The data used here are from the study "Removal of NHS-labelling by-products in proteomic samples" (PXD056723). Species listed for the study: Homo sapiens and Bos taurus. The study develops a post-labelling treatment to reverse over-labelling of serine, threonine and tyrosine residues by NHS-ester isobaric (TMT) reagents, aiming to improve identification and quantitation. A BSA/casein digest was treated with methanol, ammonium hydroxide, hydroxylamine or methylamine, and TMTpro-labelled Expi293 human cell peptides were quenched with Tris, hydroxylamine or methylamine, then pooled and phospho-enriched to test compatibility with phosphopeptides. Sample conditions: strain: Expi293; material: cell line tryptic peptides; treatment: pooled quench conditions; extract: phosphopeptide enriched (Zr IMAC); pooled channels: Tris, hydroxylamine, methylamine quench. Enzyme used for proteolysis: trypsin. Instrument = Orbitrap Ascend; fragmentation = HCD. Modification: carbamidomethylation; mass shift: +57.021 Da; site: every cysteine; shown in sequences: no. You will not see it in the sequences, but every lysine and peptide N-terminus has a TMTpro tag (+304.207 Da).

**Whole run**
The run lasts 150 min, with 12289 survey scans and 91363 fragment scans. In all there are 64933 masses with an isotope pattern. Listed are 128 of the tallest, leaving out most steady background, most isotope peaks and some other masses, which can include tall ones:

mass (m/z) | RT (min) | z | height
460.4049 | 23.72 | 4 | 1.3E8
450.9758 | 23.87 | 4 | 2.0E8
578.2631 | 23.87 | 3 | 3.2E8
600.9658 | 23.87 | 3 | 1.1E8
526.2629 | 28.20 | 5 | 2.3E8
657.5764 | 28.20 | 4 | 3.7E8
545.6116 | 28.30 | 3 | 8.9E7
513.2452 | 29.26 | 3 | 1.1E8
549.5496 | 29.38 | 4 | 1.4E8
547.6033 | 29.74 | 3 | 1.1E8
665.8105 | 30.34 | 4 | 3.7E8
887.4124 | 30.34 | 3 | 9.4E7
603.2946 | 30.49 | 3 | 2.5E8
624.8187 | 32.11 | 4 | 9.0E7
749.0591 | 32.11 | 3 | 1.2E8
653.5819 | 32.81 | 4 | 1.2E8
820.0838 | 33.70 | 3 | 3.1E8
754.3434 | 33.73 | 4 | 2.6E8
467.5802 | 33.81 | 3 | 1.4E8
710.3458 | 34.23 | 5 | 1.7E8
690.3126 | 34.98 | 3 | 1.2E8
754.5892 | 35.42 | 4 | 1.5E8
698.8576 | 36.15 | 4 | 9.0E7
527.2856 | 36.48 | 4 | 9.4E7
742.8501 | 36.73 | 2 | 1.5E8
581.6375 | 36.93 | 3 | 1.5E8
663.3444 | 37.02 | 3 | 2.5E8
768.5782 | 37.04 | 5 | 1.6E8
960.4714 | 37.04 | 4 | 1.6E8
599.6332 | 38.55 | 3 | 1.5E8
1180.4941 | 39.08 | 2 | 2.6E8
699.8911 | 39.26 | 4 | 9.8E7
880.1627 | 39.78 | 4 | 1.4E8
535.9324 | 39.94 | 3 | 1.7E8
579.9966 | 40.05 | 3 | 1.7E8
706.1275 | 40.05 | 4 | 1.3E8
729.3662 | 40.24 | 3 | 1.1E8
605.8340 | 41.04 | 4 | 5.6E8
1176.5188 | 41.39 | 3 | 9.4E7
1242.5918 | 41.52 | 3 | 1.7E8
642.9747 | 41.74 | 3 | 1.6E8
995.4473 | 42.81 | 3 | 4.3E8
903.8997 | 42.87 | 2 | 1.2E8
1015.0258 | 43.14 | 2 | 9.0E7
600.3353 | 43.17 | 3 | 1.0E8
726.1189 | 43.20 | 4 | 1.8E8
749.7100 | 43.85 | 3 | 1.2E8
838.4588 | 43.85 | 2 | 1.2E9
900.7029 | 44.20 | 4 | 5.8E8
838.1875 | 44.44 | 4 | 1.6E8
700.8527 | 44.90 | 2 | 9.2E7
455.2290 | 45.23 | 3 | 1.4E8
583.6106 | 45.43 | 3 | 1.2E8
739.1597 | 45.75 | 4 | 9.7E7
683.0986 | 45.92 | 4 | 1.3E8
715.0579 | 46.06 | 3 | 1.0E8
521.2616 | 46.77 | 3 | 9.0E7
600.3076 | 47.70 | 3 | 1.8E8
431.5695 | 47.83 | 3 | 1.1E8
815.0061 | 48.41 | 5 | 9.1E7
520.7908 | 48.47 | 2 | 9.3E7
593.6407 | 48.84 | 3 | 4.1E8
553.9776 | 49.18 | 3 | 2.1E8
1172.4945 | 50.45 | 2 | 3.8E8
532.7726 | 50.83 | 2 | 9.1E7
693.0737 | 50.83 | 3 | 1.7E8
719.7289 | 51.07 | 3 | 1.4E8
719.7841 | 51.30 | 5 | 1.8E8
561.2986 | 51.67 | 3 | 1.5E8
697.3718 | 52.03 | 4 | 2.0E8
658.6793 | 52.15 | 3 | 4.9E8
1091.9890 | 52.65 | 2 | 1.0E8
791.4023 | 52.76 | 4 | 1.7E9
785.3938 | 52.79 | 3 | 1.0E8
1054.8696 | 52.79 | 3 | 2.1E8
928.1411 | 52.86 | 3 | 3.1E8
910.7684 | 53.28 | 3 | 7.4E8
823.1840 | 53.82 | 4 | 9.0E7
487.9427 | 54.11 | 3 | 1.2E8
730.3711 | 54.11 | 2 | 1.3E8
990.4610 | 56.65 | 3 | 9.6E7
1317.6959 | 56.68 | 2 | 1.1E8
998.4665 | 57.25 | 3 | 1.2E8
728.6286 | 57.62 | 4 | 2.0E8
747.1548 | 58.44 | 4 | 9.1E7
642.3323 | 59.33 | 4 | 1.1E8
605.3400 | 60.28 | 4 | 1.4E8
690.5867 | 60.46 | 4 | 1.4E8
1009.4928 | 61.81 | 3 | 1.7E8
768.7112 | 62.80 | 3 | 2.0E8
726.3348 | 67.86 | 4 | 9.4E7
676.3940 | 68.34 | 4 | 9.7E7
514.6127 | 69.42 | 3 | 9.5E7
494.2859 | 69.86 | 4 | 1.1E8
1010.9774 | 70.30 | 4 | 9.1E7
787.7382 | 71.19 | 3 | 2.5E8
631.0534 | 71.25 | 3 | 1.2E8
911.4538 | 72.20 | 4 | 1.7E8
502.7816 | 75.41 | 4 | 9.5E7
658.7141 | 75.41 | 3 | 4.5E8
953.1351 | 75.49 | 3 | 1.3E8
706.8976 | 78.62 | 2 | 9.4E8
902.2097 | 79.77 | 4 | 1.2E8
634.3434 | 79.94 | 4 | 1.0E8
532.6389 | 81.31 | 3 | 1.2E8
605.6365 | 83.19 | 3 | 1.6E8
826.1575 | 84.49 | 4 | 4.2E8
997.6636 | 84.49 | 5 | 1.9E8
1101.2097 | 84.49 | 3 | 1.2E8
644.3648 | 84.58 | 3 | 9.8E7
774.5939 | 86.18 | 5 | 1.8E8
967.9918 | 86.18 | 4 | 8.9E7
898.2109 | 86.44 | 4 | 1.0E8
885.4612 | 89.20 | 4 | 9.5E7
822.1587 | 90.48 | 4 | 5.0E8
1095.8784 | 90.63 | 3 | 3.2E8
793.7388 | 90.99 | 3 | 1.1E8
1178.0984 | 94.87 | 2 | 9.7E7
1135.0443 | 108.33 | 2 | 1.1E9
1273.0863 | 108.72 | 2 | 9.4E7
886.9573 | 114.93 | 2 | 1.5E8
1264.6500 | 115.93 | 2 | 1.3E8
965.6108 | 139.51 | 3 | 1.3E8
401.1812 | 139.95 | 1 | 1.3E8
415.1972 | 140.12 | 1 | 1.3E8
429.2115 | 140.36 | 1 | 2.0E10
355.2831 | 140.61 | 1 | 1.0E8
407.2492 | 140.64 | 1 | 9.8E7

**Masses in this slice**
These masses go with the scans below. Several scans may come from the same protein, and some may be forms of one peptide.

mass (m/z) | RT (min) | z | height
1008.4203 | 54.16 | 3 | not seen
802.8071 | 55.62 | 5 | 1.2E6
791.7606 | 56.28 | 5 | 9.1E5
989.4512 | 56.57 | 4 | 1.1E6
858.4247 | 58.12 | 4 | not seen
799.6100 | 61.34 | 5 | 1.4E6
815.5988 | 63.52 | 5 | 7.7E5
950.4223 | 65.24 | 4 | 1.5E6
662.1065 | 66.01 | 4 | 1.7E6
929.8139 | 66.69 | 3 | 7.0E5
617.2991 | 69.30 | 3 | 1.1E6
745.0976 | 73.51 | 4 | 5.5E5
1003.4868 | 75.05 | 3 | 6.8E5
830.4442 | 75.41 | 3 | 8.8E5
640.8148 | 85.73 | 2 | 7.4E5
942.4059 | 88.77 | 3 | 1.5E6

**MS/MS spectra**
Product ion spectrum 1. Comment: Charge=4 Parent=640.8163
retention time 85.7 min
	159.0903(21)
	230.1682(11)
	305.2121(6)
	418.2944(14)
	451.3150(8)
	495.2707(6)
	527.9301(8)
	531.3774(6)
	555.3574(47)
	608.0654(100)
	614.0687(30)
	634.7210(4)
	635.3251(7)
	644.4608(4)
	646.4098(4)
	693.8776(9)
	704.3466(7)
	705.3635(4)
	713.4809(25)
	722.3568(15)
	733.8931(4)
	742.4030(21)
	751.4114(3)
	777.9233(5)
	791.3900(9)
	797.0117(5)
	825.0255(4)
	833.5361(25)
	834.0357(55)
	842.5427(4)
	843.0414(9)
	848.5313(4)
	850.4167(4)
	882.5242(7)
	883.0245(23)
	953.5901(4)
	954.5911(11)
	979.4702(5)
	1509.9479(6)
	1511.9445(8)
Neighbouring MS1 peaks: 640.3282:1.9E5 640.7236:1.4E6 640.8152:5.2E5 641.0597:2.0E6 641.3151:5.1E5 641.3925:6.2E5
Best match: NTDSWAPPLEIVNHRS[Phospho]PSR (moderate, 70%); alternatively NTDSWAPPLEIVNHRSPS[Phospho]R (very weak, 20%)
Source protein: Ribonuclease 3 (DROSHA, Q9NRR4)
What each peak is under the best match: 791.3900 = y13^2+; 527.9301 = y13^3+; 635.3251 = b3 +NTD; 722.3568 = b4 +S; 979.4702 = b6 +WA; 693.8776 = y12-H3PO4^2+; 742.4030 = y13-H3PO4^2+; 777.9233 = y14-H3PO4^2+; 704.3466 = b4-H2O; 159.0903 = imm(W); 305.2121 = intact tag

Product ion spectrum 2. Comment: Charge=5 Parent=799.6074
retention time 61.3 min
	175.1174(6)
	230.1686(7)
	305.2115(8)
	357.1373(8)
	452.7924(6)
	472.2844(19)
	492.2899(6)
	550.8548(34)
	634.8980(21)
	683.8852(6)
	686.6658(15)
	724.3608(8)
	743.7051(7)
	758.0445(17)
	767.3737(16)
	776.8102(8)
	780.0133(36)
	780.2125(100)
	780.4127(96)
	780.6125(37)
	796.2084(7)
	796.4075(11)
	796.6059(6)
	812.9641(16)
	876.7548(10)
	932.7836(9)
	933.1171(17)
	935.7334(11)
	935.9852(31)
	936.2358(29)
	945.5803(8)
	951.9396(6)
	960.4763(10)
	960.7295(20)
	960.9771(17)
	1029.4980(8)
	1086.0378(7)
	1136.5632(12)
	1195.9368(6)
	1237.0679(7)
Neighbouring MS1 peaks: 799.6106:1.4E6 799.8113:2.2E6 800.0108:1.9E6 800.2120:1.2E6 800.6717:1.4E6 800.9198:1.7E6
Best match: MKDNEEREQSSDLTPSGDVS[Phospho]PVKPLSR (strong, 90%)
Source protein: Microprocessor complex subunit DGCR8 (DGCR8, Q8WYQ5)
What each peak is: 175.1174 = y1 +R; 472.2844 = y4 +PLS; 452.7924 = y5^2+ +K; 550.8548 = y7^2+ +PV; 683.8852 = y9^2+ +VS[Phospho]; 492.2899 = b3^2+ +MKD; 1029.4980 = b12^2+; 686.6658 = b12^3+; 1086.0378 = b13^2+ +L; 724.3608 = b13^3+; 1136.5632 = b14^2+ +T; 758.0445 = b14^3+; 876.7548 = b18^3+; 634.8980 = y9-H3PO4^2+; 812.9641 = y13-H3PO4^2+; 780.0133 = parent-H3PO4^5+; 796.2084 = parent-NH3^5+; 357.1373 = int. PSGD; 305.2115 = intact tag; 780.2125 = parent-H3PO4^5+ M+1; 780.4127 = parent-H3PO4^5+ M+2; 780.6125 = parent-H3PO4^5+ M+3; 796.4075 = parent-NH3^5+ M+1; 796.6059 = parent-NH3^5+ M+2

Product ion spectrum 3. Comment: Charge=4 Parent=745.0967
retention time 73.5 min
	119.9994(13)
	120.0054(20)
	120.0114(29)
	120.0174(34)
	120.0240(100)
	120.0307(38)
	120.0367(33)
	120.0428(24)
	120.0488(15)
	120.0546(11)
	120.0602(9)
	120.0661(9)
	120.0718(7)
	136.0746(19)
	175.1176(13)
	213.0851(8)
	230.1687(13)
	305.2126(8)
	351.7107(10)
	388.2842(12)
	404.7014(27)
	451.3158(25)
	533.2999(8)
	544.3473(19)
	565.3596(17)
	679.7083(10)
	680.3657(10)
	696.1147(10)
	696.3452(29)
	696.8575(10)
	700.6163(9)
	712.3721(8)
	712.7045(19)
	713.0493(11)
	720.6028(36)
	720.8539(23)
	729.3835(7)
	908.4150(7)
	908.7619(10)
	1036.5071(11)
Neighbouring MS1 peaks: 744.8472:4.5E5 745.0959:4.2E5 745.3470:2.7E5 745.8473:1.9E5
Best match: RT[Phospho]PS[Phospho]PSQGGYFGPDLYSHNK via the M+1 peak (moderate, 70%); alternatively RT[Phospho]PS[Phospho]PSQ[Deamidated]GGYFGPDLYSHNK (very weak, 10%)
Source protein: BTB/POZ domain-containing protein 7 (BTBD7, Q9P203), if the peptide is right
What each peak is under the best match: 451.3158 = y1 +K; 565.3596 = y2 +N; 351.7107 = y3^2+ +H; 533.2999 = y6^2+ +LYS; 544.3473 = b2-H3PO4; 404.7014 = b4-H3PO4^2+; 136.0746 = imm(Y); 305.2126 = intact tag

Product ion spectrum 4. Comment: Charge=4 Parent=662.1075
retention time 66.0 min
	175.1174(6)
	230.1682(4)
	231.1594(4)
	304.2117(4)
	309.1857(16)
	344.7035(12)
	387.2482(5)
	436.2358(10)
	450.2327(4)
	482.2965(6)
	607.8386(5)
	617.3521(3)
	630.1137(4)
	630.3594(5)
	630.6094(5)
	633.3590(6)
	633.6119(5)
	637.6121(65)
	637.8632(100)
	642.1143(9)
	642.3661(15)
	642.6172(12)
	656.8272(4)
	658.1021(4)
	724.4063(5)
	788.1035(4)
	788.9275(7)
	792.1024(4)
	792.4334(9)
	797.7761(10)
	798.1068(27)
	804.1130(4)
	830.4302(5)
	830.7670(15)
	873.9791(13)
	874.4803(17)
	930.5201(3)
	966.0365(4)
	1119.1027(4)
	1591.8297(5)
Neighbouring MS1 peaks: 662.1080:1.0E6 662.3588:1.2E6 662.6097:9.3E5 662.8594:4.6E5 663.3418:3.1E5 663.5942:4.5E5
Best match: RSS[Phospho]AIGIENIQEVQEKR (moderate, 65%); alternatively RS[Phospho]SAIGIENIQEVQEKR (very weak, 30%)
Source protein: Rap1 GTPase-activating protein 1 (RAP1GAP, P47736)
What each peak is under the best match: 175.1174 = y1 +R; 304.2117 = y2^2+ +K; 482.2965 = y5^2+ +VQE; 724.4063 = y9^2+; 788.9275 = y10^2+ +E; 873.9791 = y12^2+ +GI; 930.5201 = y13^2+ +I; 966.0365 = y14^2+ +A; 231.1594 = b1^2+ +R; 450.2327 = b5^2+; 656.8272 = b9^2+; 309.1857 = b3-H3PO4^2+; 344.7035 = b4-H3PO4^2+; 607.8386 = b9-H3PO4^2+; 637.6121 = parent-H3PO4^4+; 637.8632 = parent-H3PO4^4+ M+1; 874.4803 = y12^2+ M+1

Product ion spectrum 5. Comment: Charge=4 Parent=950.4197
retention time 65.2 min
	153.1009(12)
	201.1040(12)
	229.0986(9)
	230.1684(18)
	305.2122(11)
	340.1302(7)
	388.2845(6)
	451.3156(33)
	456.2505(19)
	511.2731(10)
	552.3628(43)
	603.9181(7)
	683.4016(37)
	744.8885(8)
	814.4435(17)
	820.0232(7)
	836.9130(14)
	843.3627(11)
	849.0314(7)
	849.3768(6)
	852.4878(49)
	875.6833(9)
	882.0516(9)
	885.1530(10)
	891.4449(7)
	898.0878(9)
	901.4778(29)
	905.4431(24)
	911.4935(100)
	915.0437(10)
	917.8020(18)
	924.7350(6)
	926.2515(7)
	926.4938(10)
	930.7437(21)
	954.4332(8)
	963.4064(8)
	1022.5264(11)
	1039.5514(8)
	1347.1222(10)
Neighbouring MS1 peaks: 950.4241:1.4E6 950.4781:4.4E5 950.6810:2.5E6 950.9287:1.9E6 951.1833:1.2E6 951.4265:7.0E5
Best match: TEEKYGGDS[Phospho]DHPS[Phospho]DGETSVQPMMTK (very weak, 35%); alternatively TEEKYGGDS[Phospho]DHPSDGETS[Phospho]VQPMMTK (very weak, 30%); alternatively TEEKYGGDS[Phospho]DHPSDGET[Phospho]SVQPMMTK (very weak, 15%)
Source protein: Microprocessor complex subunit DGCR8 (DGCR8, Q8WYQ5), if the peptide is right
What each peak is under the best match: 451.3156 = y1 +K; 552.3628 = y2 +T; 683.4016 = y3 +M; 814.4435 = y4 +M; 911.4935 = y5 +P; 456.2505 = y5^2+; 1039.5514 = y6 +Q; 744.8885 = b8^2+; 954.4332 = b11^2+ +S[Phospho]DH; 963.4064 = b20^3+; 1022.5264 = y6-NH3; 511.2731 = y6-H2O^2+; 836.9130 = b10-H3PO4^2+; 905.4431 = b11-H3PO4^2+; 201.1040 = int. PM-CO; 229.0986 = int. PM; 305.2122 = intact tag

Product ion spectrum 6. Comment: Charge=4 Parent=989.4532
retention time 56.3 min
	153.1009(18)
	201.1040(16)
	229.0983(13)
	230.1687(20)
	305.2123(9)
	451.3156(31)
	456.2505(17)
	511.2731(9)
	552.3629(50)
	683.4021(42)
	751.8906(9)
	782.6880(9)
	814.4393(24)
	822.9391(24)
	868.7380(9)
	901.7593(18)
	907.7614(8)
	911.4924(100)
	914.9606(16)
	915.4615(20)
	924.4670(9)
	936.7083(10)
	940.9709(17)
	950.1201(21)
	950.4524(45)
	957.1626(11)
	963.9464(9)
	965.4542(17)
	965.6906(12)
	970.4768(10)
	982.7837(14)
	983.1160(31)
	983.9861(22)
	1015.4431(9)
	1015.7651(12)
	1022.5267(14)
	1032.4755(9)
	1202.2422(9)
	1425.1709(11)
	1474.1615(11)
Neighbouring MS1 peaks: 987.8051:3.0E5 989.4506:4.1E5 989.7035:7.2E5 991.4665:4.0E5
Best match: RTEEKYGGDS[Phospho]DHPS[Phospho]DGETSVQPMMTK (weak, 45%); alternatively RTEEKYGGDS[Phospho]DHPSDGETS[Phospho]VQPMMTK (very weak, 25%); alternatively RTEEKYGGDS[Phospho]DHPSDGET[Phospho]SVQPMMTK (very weak, 15%)
Source protein: Microprocessor complex subunit DGCR8 (DGCR8, Q8WYQ5)
What each peak is under the best match: 451.3156 = y1 +K; 552.3629 = y2 +T; 683.4021 = y3 +M; 814.4393 = y4 +M; 911.4924 = y5 +P; 456.2505 = y5^2+; 822.9391 = b9^2+; 963.9464 = b11^2+ +S[Phospho]D; 1032.4755 = b12^2+ +H; 1015.4431 = b21^3+; 1022.5267 = y6-NH3; 511.2731 = y6-H2O^2+; 914.9606 = b11-H3PO4^2+; 201.1040 = int. PM-CO; 229.0983 = int. PM; 305.2123 = intact tag; 915.4615 = b11-H3PO4^2+ M+1

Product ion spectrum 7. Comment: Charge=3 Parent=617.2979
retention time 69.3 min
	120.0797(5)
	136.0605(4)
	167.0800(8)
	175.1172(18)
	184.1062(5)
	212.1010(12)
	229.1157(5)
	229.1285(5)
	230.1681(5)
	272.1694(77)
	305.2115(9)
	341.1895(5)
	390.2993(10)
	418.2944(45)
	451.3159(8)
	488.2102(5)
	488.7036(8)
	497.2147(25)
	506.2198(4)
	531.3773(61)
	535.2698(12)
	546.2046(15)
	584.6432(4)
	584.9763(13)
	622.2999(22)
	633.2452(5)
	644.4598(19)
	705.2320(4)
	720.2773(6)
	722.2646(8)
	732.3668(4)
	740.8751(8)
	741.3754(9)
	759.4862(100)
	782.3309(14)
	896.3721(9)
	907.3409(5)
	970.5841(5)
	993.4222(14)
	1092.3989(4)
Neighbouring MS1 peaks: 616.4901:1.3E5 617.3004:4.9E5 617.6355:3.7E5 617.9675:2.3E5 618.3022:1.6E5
Best match: LLIDPNCSGHS[Phospho]PR (very strong, 99%)
Source protein: Microprocessor complex subunit DGCR8 (DGCR8, Q8WYQ5)
What each peak is: 175.1172 = y1 +R; 272.1694 = y2 +P; 633.2452 = y5 +GHS[Phospho]; 720.2773 = y6 +S; 546.2046 = y9^2+ +PNC; 418.2944 = b1 +L; 531.3773 = b2 +L; 644.4598 = b3 +I; 759.4862 = b4 +D; 970.5841 = b6 +PN; 341.1895 = y3-H3PO4; 535.2698 = y5-H3PO4; 622.2999 = y6-H3PO4; 782.3309 = y7-H3PO4; 896.3721 = y8-H3PO4; 993.4222 = y9-H3PO4; 497.2147 = y9-H3PO4^2+; 740.8751 = b11-H3PO4^2+; 390.2993 = a1; 584.6432 = parent-H3PO4^3+; 184.1062 = int. PN-CO; 212.1010 = int. PN; 229.1157 = int. ID; 305.2115 = intact tag; 741.3754 = b11-H3PO4^2+ M+1

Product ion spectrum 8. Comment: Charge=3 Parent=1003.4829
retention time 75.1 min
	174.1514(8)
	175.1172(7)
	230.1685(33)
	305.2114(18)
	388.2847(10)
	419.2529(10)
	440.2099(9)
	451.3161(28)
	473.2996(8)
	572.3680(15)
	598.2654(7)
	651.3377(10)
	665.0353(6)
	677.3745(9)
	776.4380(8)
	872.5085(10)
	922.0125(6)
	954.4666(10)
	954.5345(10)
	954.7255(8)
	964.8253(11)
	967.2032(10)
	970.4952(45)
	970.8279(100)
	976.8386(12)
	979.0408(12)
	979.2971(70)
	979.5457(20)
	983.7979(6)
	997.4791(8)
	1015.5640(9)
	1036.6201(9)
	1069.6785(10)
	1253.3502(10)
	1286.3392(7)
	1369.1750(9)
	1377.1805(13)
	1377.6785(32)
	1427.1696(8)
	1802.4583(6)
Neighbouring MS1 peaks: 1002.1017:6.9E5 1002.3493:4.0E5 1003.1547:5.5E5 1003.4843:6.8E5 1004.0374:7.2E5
Best match: NYS[Phospho]WDDQCSAVEVGEKK via the M+1 peak (moderate, 80%)
Source protein: Zinc finger FYVE domain-containing protein 9 (ZFYVE9, O95405), if the peptide is right
What each peak is: 451.3161 = y1 +K; 1069.6785 = y4 +GEK; 922.0125 = y11^2+; 419.2529 = b1 +N; 651.3377 = b3-H3PO4; 970.4952 = parent-H3PO4^3+; 997.4791 = parent-NH3^3+; 305.2114 = intact tag; 970.8279 = parent-H3PO4^3+ M+1

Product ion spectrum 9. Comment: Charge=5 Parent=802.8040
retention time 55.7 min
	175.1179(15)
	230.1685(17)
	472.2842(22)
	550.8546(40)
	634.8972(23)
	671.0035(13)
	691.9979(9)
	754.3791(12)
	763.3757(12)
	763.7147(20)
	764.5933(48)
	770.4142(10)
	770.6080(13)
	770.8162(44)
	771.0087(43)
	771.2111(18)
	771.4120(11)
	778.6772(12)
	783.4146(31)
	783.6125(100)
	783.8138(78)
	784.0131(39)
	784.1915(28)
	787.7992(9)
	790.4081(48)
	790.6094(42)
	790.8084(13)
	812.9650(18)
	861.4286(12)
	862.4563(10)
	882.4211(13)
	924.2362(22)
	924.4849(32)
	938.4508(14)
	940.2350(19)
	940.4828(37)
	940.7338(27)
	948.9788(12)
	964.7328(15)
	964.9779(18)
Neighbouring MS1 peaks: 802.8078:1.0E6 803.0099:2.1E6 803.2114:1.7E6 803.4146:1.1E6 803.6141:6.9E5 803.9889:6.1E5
Relative to scan 2, this peptide measures about 15.98 Da heavier. Shared peaks include scan 2's y1, y4 and y7^2+. Shifted by that mass, divided by the ion's charge: that scan's b12^3+ to 691.9979, b14^3+ to 763.3757.
Best match: M[Oxidation]KDNEEREQSSDLTPSGDVS[Phospho]PVKPLSR (weak, 55%)
Source protein: Microprocessor complex subunit DGCR8 (DGCR8, Q8WYQ5), if the peptide is right
What each peak is: 175.1179 = y1 +R; 472.2842 = y4 +PLS; 550.8546 = y7^2+ +PVK; 691.9979 = b12^3+; 763.3757 = b14^3+ +LT; 634.8972 = y9-H3PO4^2+; 812.9650 = y13-H3PO4^2+; 763.7147 = b14^3+ M+1

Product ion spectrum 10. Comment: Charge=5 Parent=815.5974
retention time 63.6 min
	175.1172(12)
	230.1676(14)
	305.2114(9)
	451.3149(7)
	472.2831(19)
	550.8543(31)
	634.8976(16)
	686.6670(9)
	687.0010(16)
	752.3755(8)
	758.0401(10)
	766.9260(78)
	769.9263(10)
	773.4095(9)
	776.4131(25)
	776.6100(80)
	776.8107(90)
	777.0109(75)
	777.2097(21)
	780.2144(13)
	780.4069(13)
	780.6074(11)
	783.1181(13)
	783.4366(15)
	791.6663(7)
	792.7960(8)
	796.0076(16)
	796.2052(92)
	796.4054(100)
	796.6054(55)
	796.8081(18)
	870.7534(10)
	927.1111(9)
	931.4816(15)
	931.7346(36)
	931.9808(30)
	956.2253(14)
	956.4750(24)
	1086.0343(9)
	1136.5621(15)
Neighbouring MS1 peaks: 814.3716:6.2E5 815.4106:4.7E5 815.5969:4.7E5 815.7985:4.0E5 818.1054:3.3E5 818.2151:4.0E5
Against scan 2, the neutral mass is about 79.95 Da heavier. The peaks in common include scan 2's b12^3+, b13^2+, b14^2+, b14^3+, y1, y4 and y7^2+.
Best match: MKDNEEREQSSDLTPS[Phospho]GDVS[Phospho]PVKPLSR (moderate, 65%); alternatively MKDNEEREQSSDLT[Phospho]PSGDVS[Phospho]PVKPLSR (very weak, 15%)
Source protein: Microprocessor complex subunit DGCR8 (DGCR8, Q8WYQ5), if the peptide is right
What each peak is under the best match: 175.1172 = y1 +R; 472.2831 = y4 +PLS; 550.8543 = y7^2+ +PVK; 686.6670 = b12^3+; 1086.0343 = b13^2+ +L; 1136.5621 = b14^2+ +T; 758.0401 = b14^3+; 634.8976 = y9-H3PO4^2+; 796.0076 = parent-H3PO4^5+; 305.2114 = intact tag; 687.0010 = b12^3+ M+1

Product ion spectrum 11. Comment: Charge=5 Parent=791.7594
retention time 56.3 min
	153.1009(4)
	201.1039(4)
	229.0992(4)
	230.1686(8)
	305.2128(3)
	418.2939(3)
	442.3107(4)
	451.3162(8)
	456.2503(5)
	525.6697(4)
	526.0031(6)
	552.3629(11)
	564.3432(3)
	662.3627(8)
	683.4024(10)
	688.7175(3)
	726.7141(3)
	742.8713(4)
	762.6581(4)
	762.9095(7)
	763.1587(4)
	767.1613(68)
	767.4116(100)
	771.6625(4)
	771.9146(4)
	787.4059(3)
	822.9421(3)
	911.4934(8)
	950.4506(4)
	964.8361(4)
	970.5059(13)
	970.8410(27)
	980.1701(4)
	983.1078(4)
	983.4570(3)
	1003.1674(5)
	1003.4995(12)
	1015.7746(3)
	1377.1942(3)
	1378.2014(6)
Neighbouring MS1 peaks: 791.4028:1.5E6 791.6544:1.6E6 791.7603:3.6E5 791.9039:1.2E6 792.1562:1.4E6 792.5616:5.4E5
Best match: RTEEKYGGDSDHPS[Phospho]DGETS[Phospho]VQPMMTK (very weak, 15%); alternatively RTEEKYGGDS[Phospho]DHPSDGETS[Phospho]VQPMMTK (very weak, 10%); alternatively RTEEKYGGDS[Phospho]DHPS[Phospho]DGETSVQPMMTK (very weak, 10%); alternatively RTEEKYGGDSDHPSDGET[Phospho]S[Phospho]VQPMMTK (very weak, 5%)
Source protein: Microprocessor complex subunit DGCR8 (DGCR8, Q8WYQ5), if the peptide is right
What each peak is under the best match: 451.3162 = y1 +K; 552.3629 = y2 +T; 683.4024 = y3 +M; 911.4934 = y5 +PM; 456.2503 = y5^2+; 822.9421 = b9^2+; 305.2128 = intact tag

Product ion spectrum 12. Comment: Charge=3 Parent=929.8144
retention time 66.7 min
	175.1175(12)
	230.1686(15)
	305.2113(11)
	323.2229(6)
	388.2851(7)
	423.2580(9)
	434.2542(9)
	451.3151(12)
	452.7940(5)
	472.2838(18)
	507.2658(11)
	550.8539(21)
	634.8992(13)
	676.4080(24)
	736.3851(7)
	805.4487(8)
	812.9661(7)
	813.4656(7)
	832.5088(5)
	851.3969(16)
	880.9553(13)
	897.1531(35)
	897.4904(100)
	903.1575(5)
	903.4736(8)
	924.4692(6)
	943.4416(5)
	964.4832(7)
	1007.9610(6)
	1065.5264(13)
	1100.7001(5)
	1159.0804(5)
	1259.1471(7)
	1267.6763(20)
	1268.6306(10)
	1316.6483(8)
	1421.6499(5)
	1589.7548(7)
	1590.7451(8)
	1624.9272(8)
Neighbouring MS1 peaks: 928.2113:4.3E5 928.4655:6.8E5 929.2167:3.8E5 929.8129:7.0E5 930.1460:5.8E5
Relative to scan 2, the neutral mass is about 1206.58 Da lighter. Shared peaks include scan 2's y1, y4, y5^2+ and y7^2+.
Best match: EQSSDLTPSGDVS[Phospho]PVKPLSR (very strong, 99%)
Source protein: Microprocessor complex subunit DGCR8 (DGCR8, Q8WYQ5)
What each peak is: 175.1175 = y1 +R; 472.2838 = y4 +PLS; 452.7940 = y5^2+ +K; 1100.7001 = y7 +PV; 550.8539 = y7^2+; 434.2542 = b1 +E; 851.3969 = b5; 964.4832 = b6 +L; 1065.5264 = b7 +T; 1421.6499 = b11; 634.8992 = y9-H3PO4^2+; 1624.9272 = y13-H3PO4; 812.9661 = y13-H3PO4^2+; 903.4736 = y14-H2O^2+; 1589.7548 = b13-H3PO4; 897.1531 = parent-H3PO4^3+; 305.2113 = intact tag; 813.4656 = y13-H3PO4^2+ M+1; 897.4904 = parent-H3PO4^3+ M+1; 1590.7451 = b13-H3PO4 M+1

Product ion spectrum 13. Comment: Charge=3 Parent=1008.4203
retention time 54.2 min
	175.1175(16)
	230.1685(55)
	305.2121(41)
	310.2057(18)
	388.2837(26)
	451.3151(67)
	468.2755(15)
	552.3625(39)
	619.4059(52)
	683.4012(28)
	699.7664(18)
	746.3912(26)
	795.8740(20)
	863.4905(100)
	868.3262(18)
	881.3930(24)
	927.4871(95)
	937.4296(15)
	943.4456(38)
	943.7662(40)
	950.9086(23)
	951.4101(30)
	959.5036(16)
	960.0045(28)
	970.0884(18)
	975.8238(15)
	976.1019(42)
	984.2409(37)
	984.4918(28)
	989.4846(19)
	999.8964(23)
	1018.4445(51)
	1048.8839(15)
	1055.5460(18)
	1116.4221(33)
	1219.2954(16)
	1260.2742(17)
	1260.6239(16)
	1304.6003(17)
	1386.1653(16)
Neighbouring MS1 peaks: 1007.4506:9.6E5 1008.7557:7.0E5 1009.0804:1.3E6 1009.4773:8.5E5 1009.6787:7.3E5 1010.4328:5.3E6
Best match: YGGDS[Phospho]DHPS[Phospho]DGETSVQPM[Oxidation]MTK (weak, 40%); alternatively YGGDS[Phospho]DHPSDGETS[Phospho]VQPM[Oxidation]MTK (very weak, 35%); alternatively YGGDS[Phospho]DHPSDGET[Phospho]SVQPM[Oxidation]MTK (very weak, 15%)
Source protein: Microprocessor complex subunit DGCR8 (DGCR8, Q8WYQ5)
What each peak is under the best match: 451.3151 = y1 +K; 552.3625 = y2 +T; 683.4012 = y3 +M; 927.4871 = y5 +PM[Oxidation]; 1055.5460 = y6 +Q; 468.2755 = b1 +Y; 1116.4221 = b7; 1048.8839 = b16^2+; 863.4905 = y5-CH4SO; 881.3930 = b6-H3PO4; 1018.4445 = b7-H3PO4; 999.8964 = b16-H3PO4^2+; 305.2121 = intact tag

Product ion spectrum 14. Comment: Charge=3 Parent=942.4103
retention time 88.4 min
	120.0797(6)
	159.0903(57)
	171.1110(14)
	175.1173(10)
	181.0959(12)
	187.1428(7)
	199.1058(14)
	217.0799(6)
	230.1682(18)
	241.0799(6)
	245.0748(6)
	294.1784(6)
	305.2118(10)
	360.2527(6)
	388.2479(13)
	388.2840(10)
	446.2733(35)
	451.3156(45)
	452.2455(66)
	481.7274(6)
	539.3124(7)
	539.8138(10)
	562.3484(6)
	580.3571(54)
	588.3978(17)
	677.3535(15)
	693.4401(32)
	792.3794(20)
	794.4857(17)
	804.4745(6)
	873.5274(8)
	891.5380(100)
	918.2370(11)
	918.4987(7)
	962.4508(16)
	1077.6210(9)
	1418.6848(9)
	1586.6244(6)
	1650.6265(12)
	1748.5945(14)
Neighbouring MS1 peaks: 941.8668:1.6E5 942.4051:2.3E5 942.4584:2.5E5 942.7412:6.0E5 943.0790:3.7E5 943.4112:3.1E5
Best match: M[Oxidation]PQDGS[Phospho]DDEDEEWPTLEK (very strong, 99%)
Source protein: Bystin (BYSL, Q13895)
What each peak is: 451.3156 = y1 +K; 580.3571 = y2 +E; 693.4401 = y3 +L; 794.4857 = y4 +T; 891.5380 = y5 +P; 446.2733 = y5^2+; 1077.6210 = y6 +W; 539.3124 = y6^2+; 452.2455 = b1 +M[Oxidation]; 677.3535 = b3 +PQ; 792.3794 = b4 +D; 1748.5945 = b12; 562.3484 = y2-H2O; 873.5274 = y5-H2O; 1650.6265 = b12-H3PO4; 171.1110 = int. PT-CO; 181.0959 = int. PT-H2O; 199.1058 = int. PT; 217.0799 = int. DE-CO; 245.0748 = int. DE; 159.0903 = imm(W); 305.2118 = intact tag

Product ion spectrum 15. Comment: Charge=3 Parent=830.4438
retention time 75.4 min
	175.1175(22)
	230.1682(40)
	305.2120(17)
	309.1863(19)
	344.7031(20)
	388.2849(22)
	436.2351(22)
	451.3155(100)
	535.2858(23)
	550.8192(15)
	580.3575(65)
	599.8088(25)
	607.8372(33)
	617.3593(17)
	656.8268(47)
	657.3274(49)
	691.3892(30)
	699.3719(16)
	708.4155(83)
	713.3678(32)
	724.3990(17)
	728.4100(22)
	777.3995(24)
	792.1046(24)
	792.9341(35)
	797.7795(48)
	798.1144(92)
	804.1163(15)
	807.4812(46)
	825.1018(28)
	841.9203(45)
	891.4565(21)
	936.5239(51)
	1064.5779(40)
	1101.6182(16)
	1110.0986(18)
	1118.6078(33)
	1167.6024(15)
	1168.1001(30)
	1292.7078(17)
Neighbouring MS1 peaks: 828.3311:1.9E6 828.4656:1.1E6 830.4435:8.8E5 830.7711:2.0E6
Best match: RSS[Phospho]AIGIENIQEVQEK (weak, 60%); alternatively RS[Phospho]SAIGIENIQEVQEK (very weak, 35%)
Source protein: Rap1 GTPase-activating protein 1 (RAP1GAP, P47736)
What each peak is under the best match: 451.3155 = y1 +K; 580.3575 = y2 +E; 708.4155 = y3 +Q; 807.4812 = y4 +V; 936.5239 = y5 +E; 1064.5779 = y6 +Q; 535.2858 = b7^2+; 599.8088 = b8^2+ +E; 656.8268 = b9^2+ +N; 713.3678 = b10^2+ +I; 777.3995 = b11^2+ +Q; 841.9203 = b12^2+ +E; 891.4565 = b13^2+ +V; 691.3892 = y3-NH3; 617.3593 = b3-H3PO4; 309.1863 = b3-H3PO4^2+; 344.7031 = b4-H3PO4^2+; 550.8192 = b8-H3PO4^2+; 607.8372 = b9-H3PO4^2+; 728.4100 = b11-H3PO4^2+; 792.9341 = b12-H3PO4^2+; 797.7795 = parent-H3PO4^3+; 305.2120 = intact tag; 657.3274 = b9^2+ M+1; 798.1144 = parent-H3PO4^3+ M+1

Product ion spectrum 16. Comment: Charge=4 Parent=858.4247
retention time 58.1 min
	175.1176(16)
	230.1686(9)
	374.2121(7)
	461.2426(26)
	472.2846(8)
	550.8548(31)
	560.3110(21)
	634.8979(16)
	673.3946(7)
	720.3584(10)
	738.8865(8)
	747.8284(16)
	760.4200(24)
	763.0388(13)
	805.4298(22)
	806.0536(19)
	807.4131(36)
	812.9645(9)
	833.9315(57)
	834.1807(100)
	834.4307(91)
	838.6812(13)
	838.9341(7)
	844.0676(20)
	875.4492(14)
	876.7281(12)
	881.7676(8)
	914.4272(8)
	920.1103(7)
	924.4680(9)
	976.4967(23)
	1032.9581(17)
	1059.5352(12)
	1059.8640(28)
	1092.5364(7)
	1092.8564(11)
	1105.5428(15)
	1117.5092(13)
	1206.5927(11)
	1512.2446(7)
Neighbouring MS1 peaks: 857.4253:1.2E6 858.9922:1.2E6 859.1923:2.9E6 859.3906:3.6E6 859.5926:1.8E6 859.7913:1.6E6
Against scan 2, this peptide measures about 563.33 Da lighter. Recurring here: scan 2's y1, y4 and y7^2+. Shifted by that mass, divided by the ion's charge: scan 2's b12^2+ to 747.8284 (b10^2+ here).
Best match: DNEEREQSSDLTPSGDVS[Phospho]PVKPLSR (strong, 90%)
Source protein: Microprocessor complex subunit DGCR8 (DGCR8, Q8WYQ5)
What each peak is: 175.1176 = y1 +R; 472.2846 = y4 +PLS; 550.8548 = y7^2+ +PVK; 747.8284 = b10^2+; 1032.9581 = b16^2+; 634.8979 = y9-H3PO4^2+; 812.9645 = y13-H3PO4^2+; 833.9315 = parent-H3PO4^4+; 834.1807 = parent-H3PO4^4+ M+1; 834.4307 = parent-H3PO4^4+ M+2

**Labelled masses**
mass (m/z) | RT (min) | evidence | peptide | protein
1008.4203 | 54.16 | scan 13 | YGGDS[Phospho]DHPS[Phospho]DGETSVQPM[Oxidation]MTK (site uncertain) | DGCR8
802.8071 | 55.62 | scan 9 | M[Oxidation]KDNEEREQSSDLTPSGDVS[Phospho]PVKPLSR (uncertain) | DGCR8, if the peptide is right
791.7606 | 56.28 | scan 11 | RTEEKYGGDSDHPS[Phospho]DGETS[Phospho]VQPMMTK (only a guess) | DGCR8, if the peptide is right
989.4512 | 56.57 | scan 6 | RTEEKYGGDS[Phospho]DHPS[Phospho]DGETSVQPMMTK (site uncertain) | DGCR8
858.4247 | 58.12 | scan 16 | DNEEREQSSDLTPSGDVS[Phospho]PVKPLSR | DGCR8
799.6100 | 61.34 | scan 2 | MKDNEEREQSSDLTPSGDVS[Phospho]PVKPLSR | DGCR8
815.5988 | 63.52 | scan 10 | MKDNEEREQSSDLTPS[Phospho]GDVS[Phospho]PVKPLSR (uncertain) | DGCR8, if the peptide is right
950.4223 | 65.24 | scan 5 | TEEKYGGDS[Phospho]DHPS[Phospho]DGETSVQPMMTK (only a guess) | DGCR8, if the peptide is right
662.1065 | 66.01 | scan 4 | RSS[Phospho]AIGIENIQEVQEKR (site uncertain) | RAP1GAP
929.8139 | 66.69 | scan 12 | EQSSDLTPSGDVS[Phospho]PVKPLSR | DGCR8
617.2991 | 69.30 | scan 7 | LLIDPNCSGHS[Phospho]PR | DGCR8
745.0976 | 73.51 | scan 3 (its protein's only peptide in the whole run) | RT[Phospho]PS[Phospho]PSQGGYFGPDLYSHNK via the M+1 peak (uncertain) | BTBD7, if the peptide is right (rests on one peptide)
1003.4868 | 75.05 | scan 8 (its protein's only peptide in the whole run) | NYS[Phospho]WDDQCSAVEVGEKK via the M+1 peak (uncertain) | ZFYVE9, if the peptide is right (rests on one peptide)
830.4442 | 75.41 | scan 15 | RSS[Phospho]AIGIENIQEVQEK (site uncertain) | RAP1GAP
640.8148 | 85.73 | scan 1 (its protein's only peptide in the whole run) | NTDSWAPPLEIVNHRS[Phospho]PSR (site uncertain) | DROSHA (rests on one peptide)
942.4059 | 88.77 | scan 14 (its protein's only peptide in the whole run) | M[Oxidation]PQDGS[Phospho]DDEDEEWPTLEK | BYSL (rests on one peptide)

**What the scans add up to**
- Scans 2, 6, 7, 12, 13 and 16: 6 peptides of Microprocessor complex subunit DGCR8 (DGCR8, Q8WYQ5). These scans cover residues 85-97, 262-287 and 358-384 of its 773 residues. Scans 5, 9, 10 and 11 may belong here too.
- Scans 4 and 15: 2 peptides of Rap1 GTPase-activating protein 1 (RAP1GAP, P47736). These scans cover residues 497-513 of its 663 residues.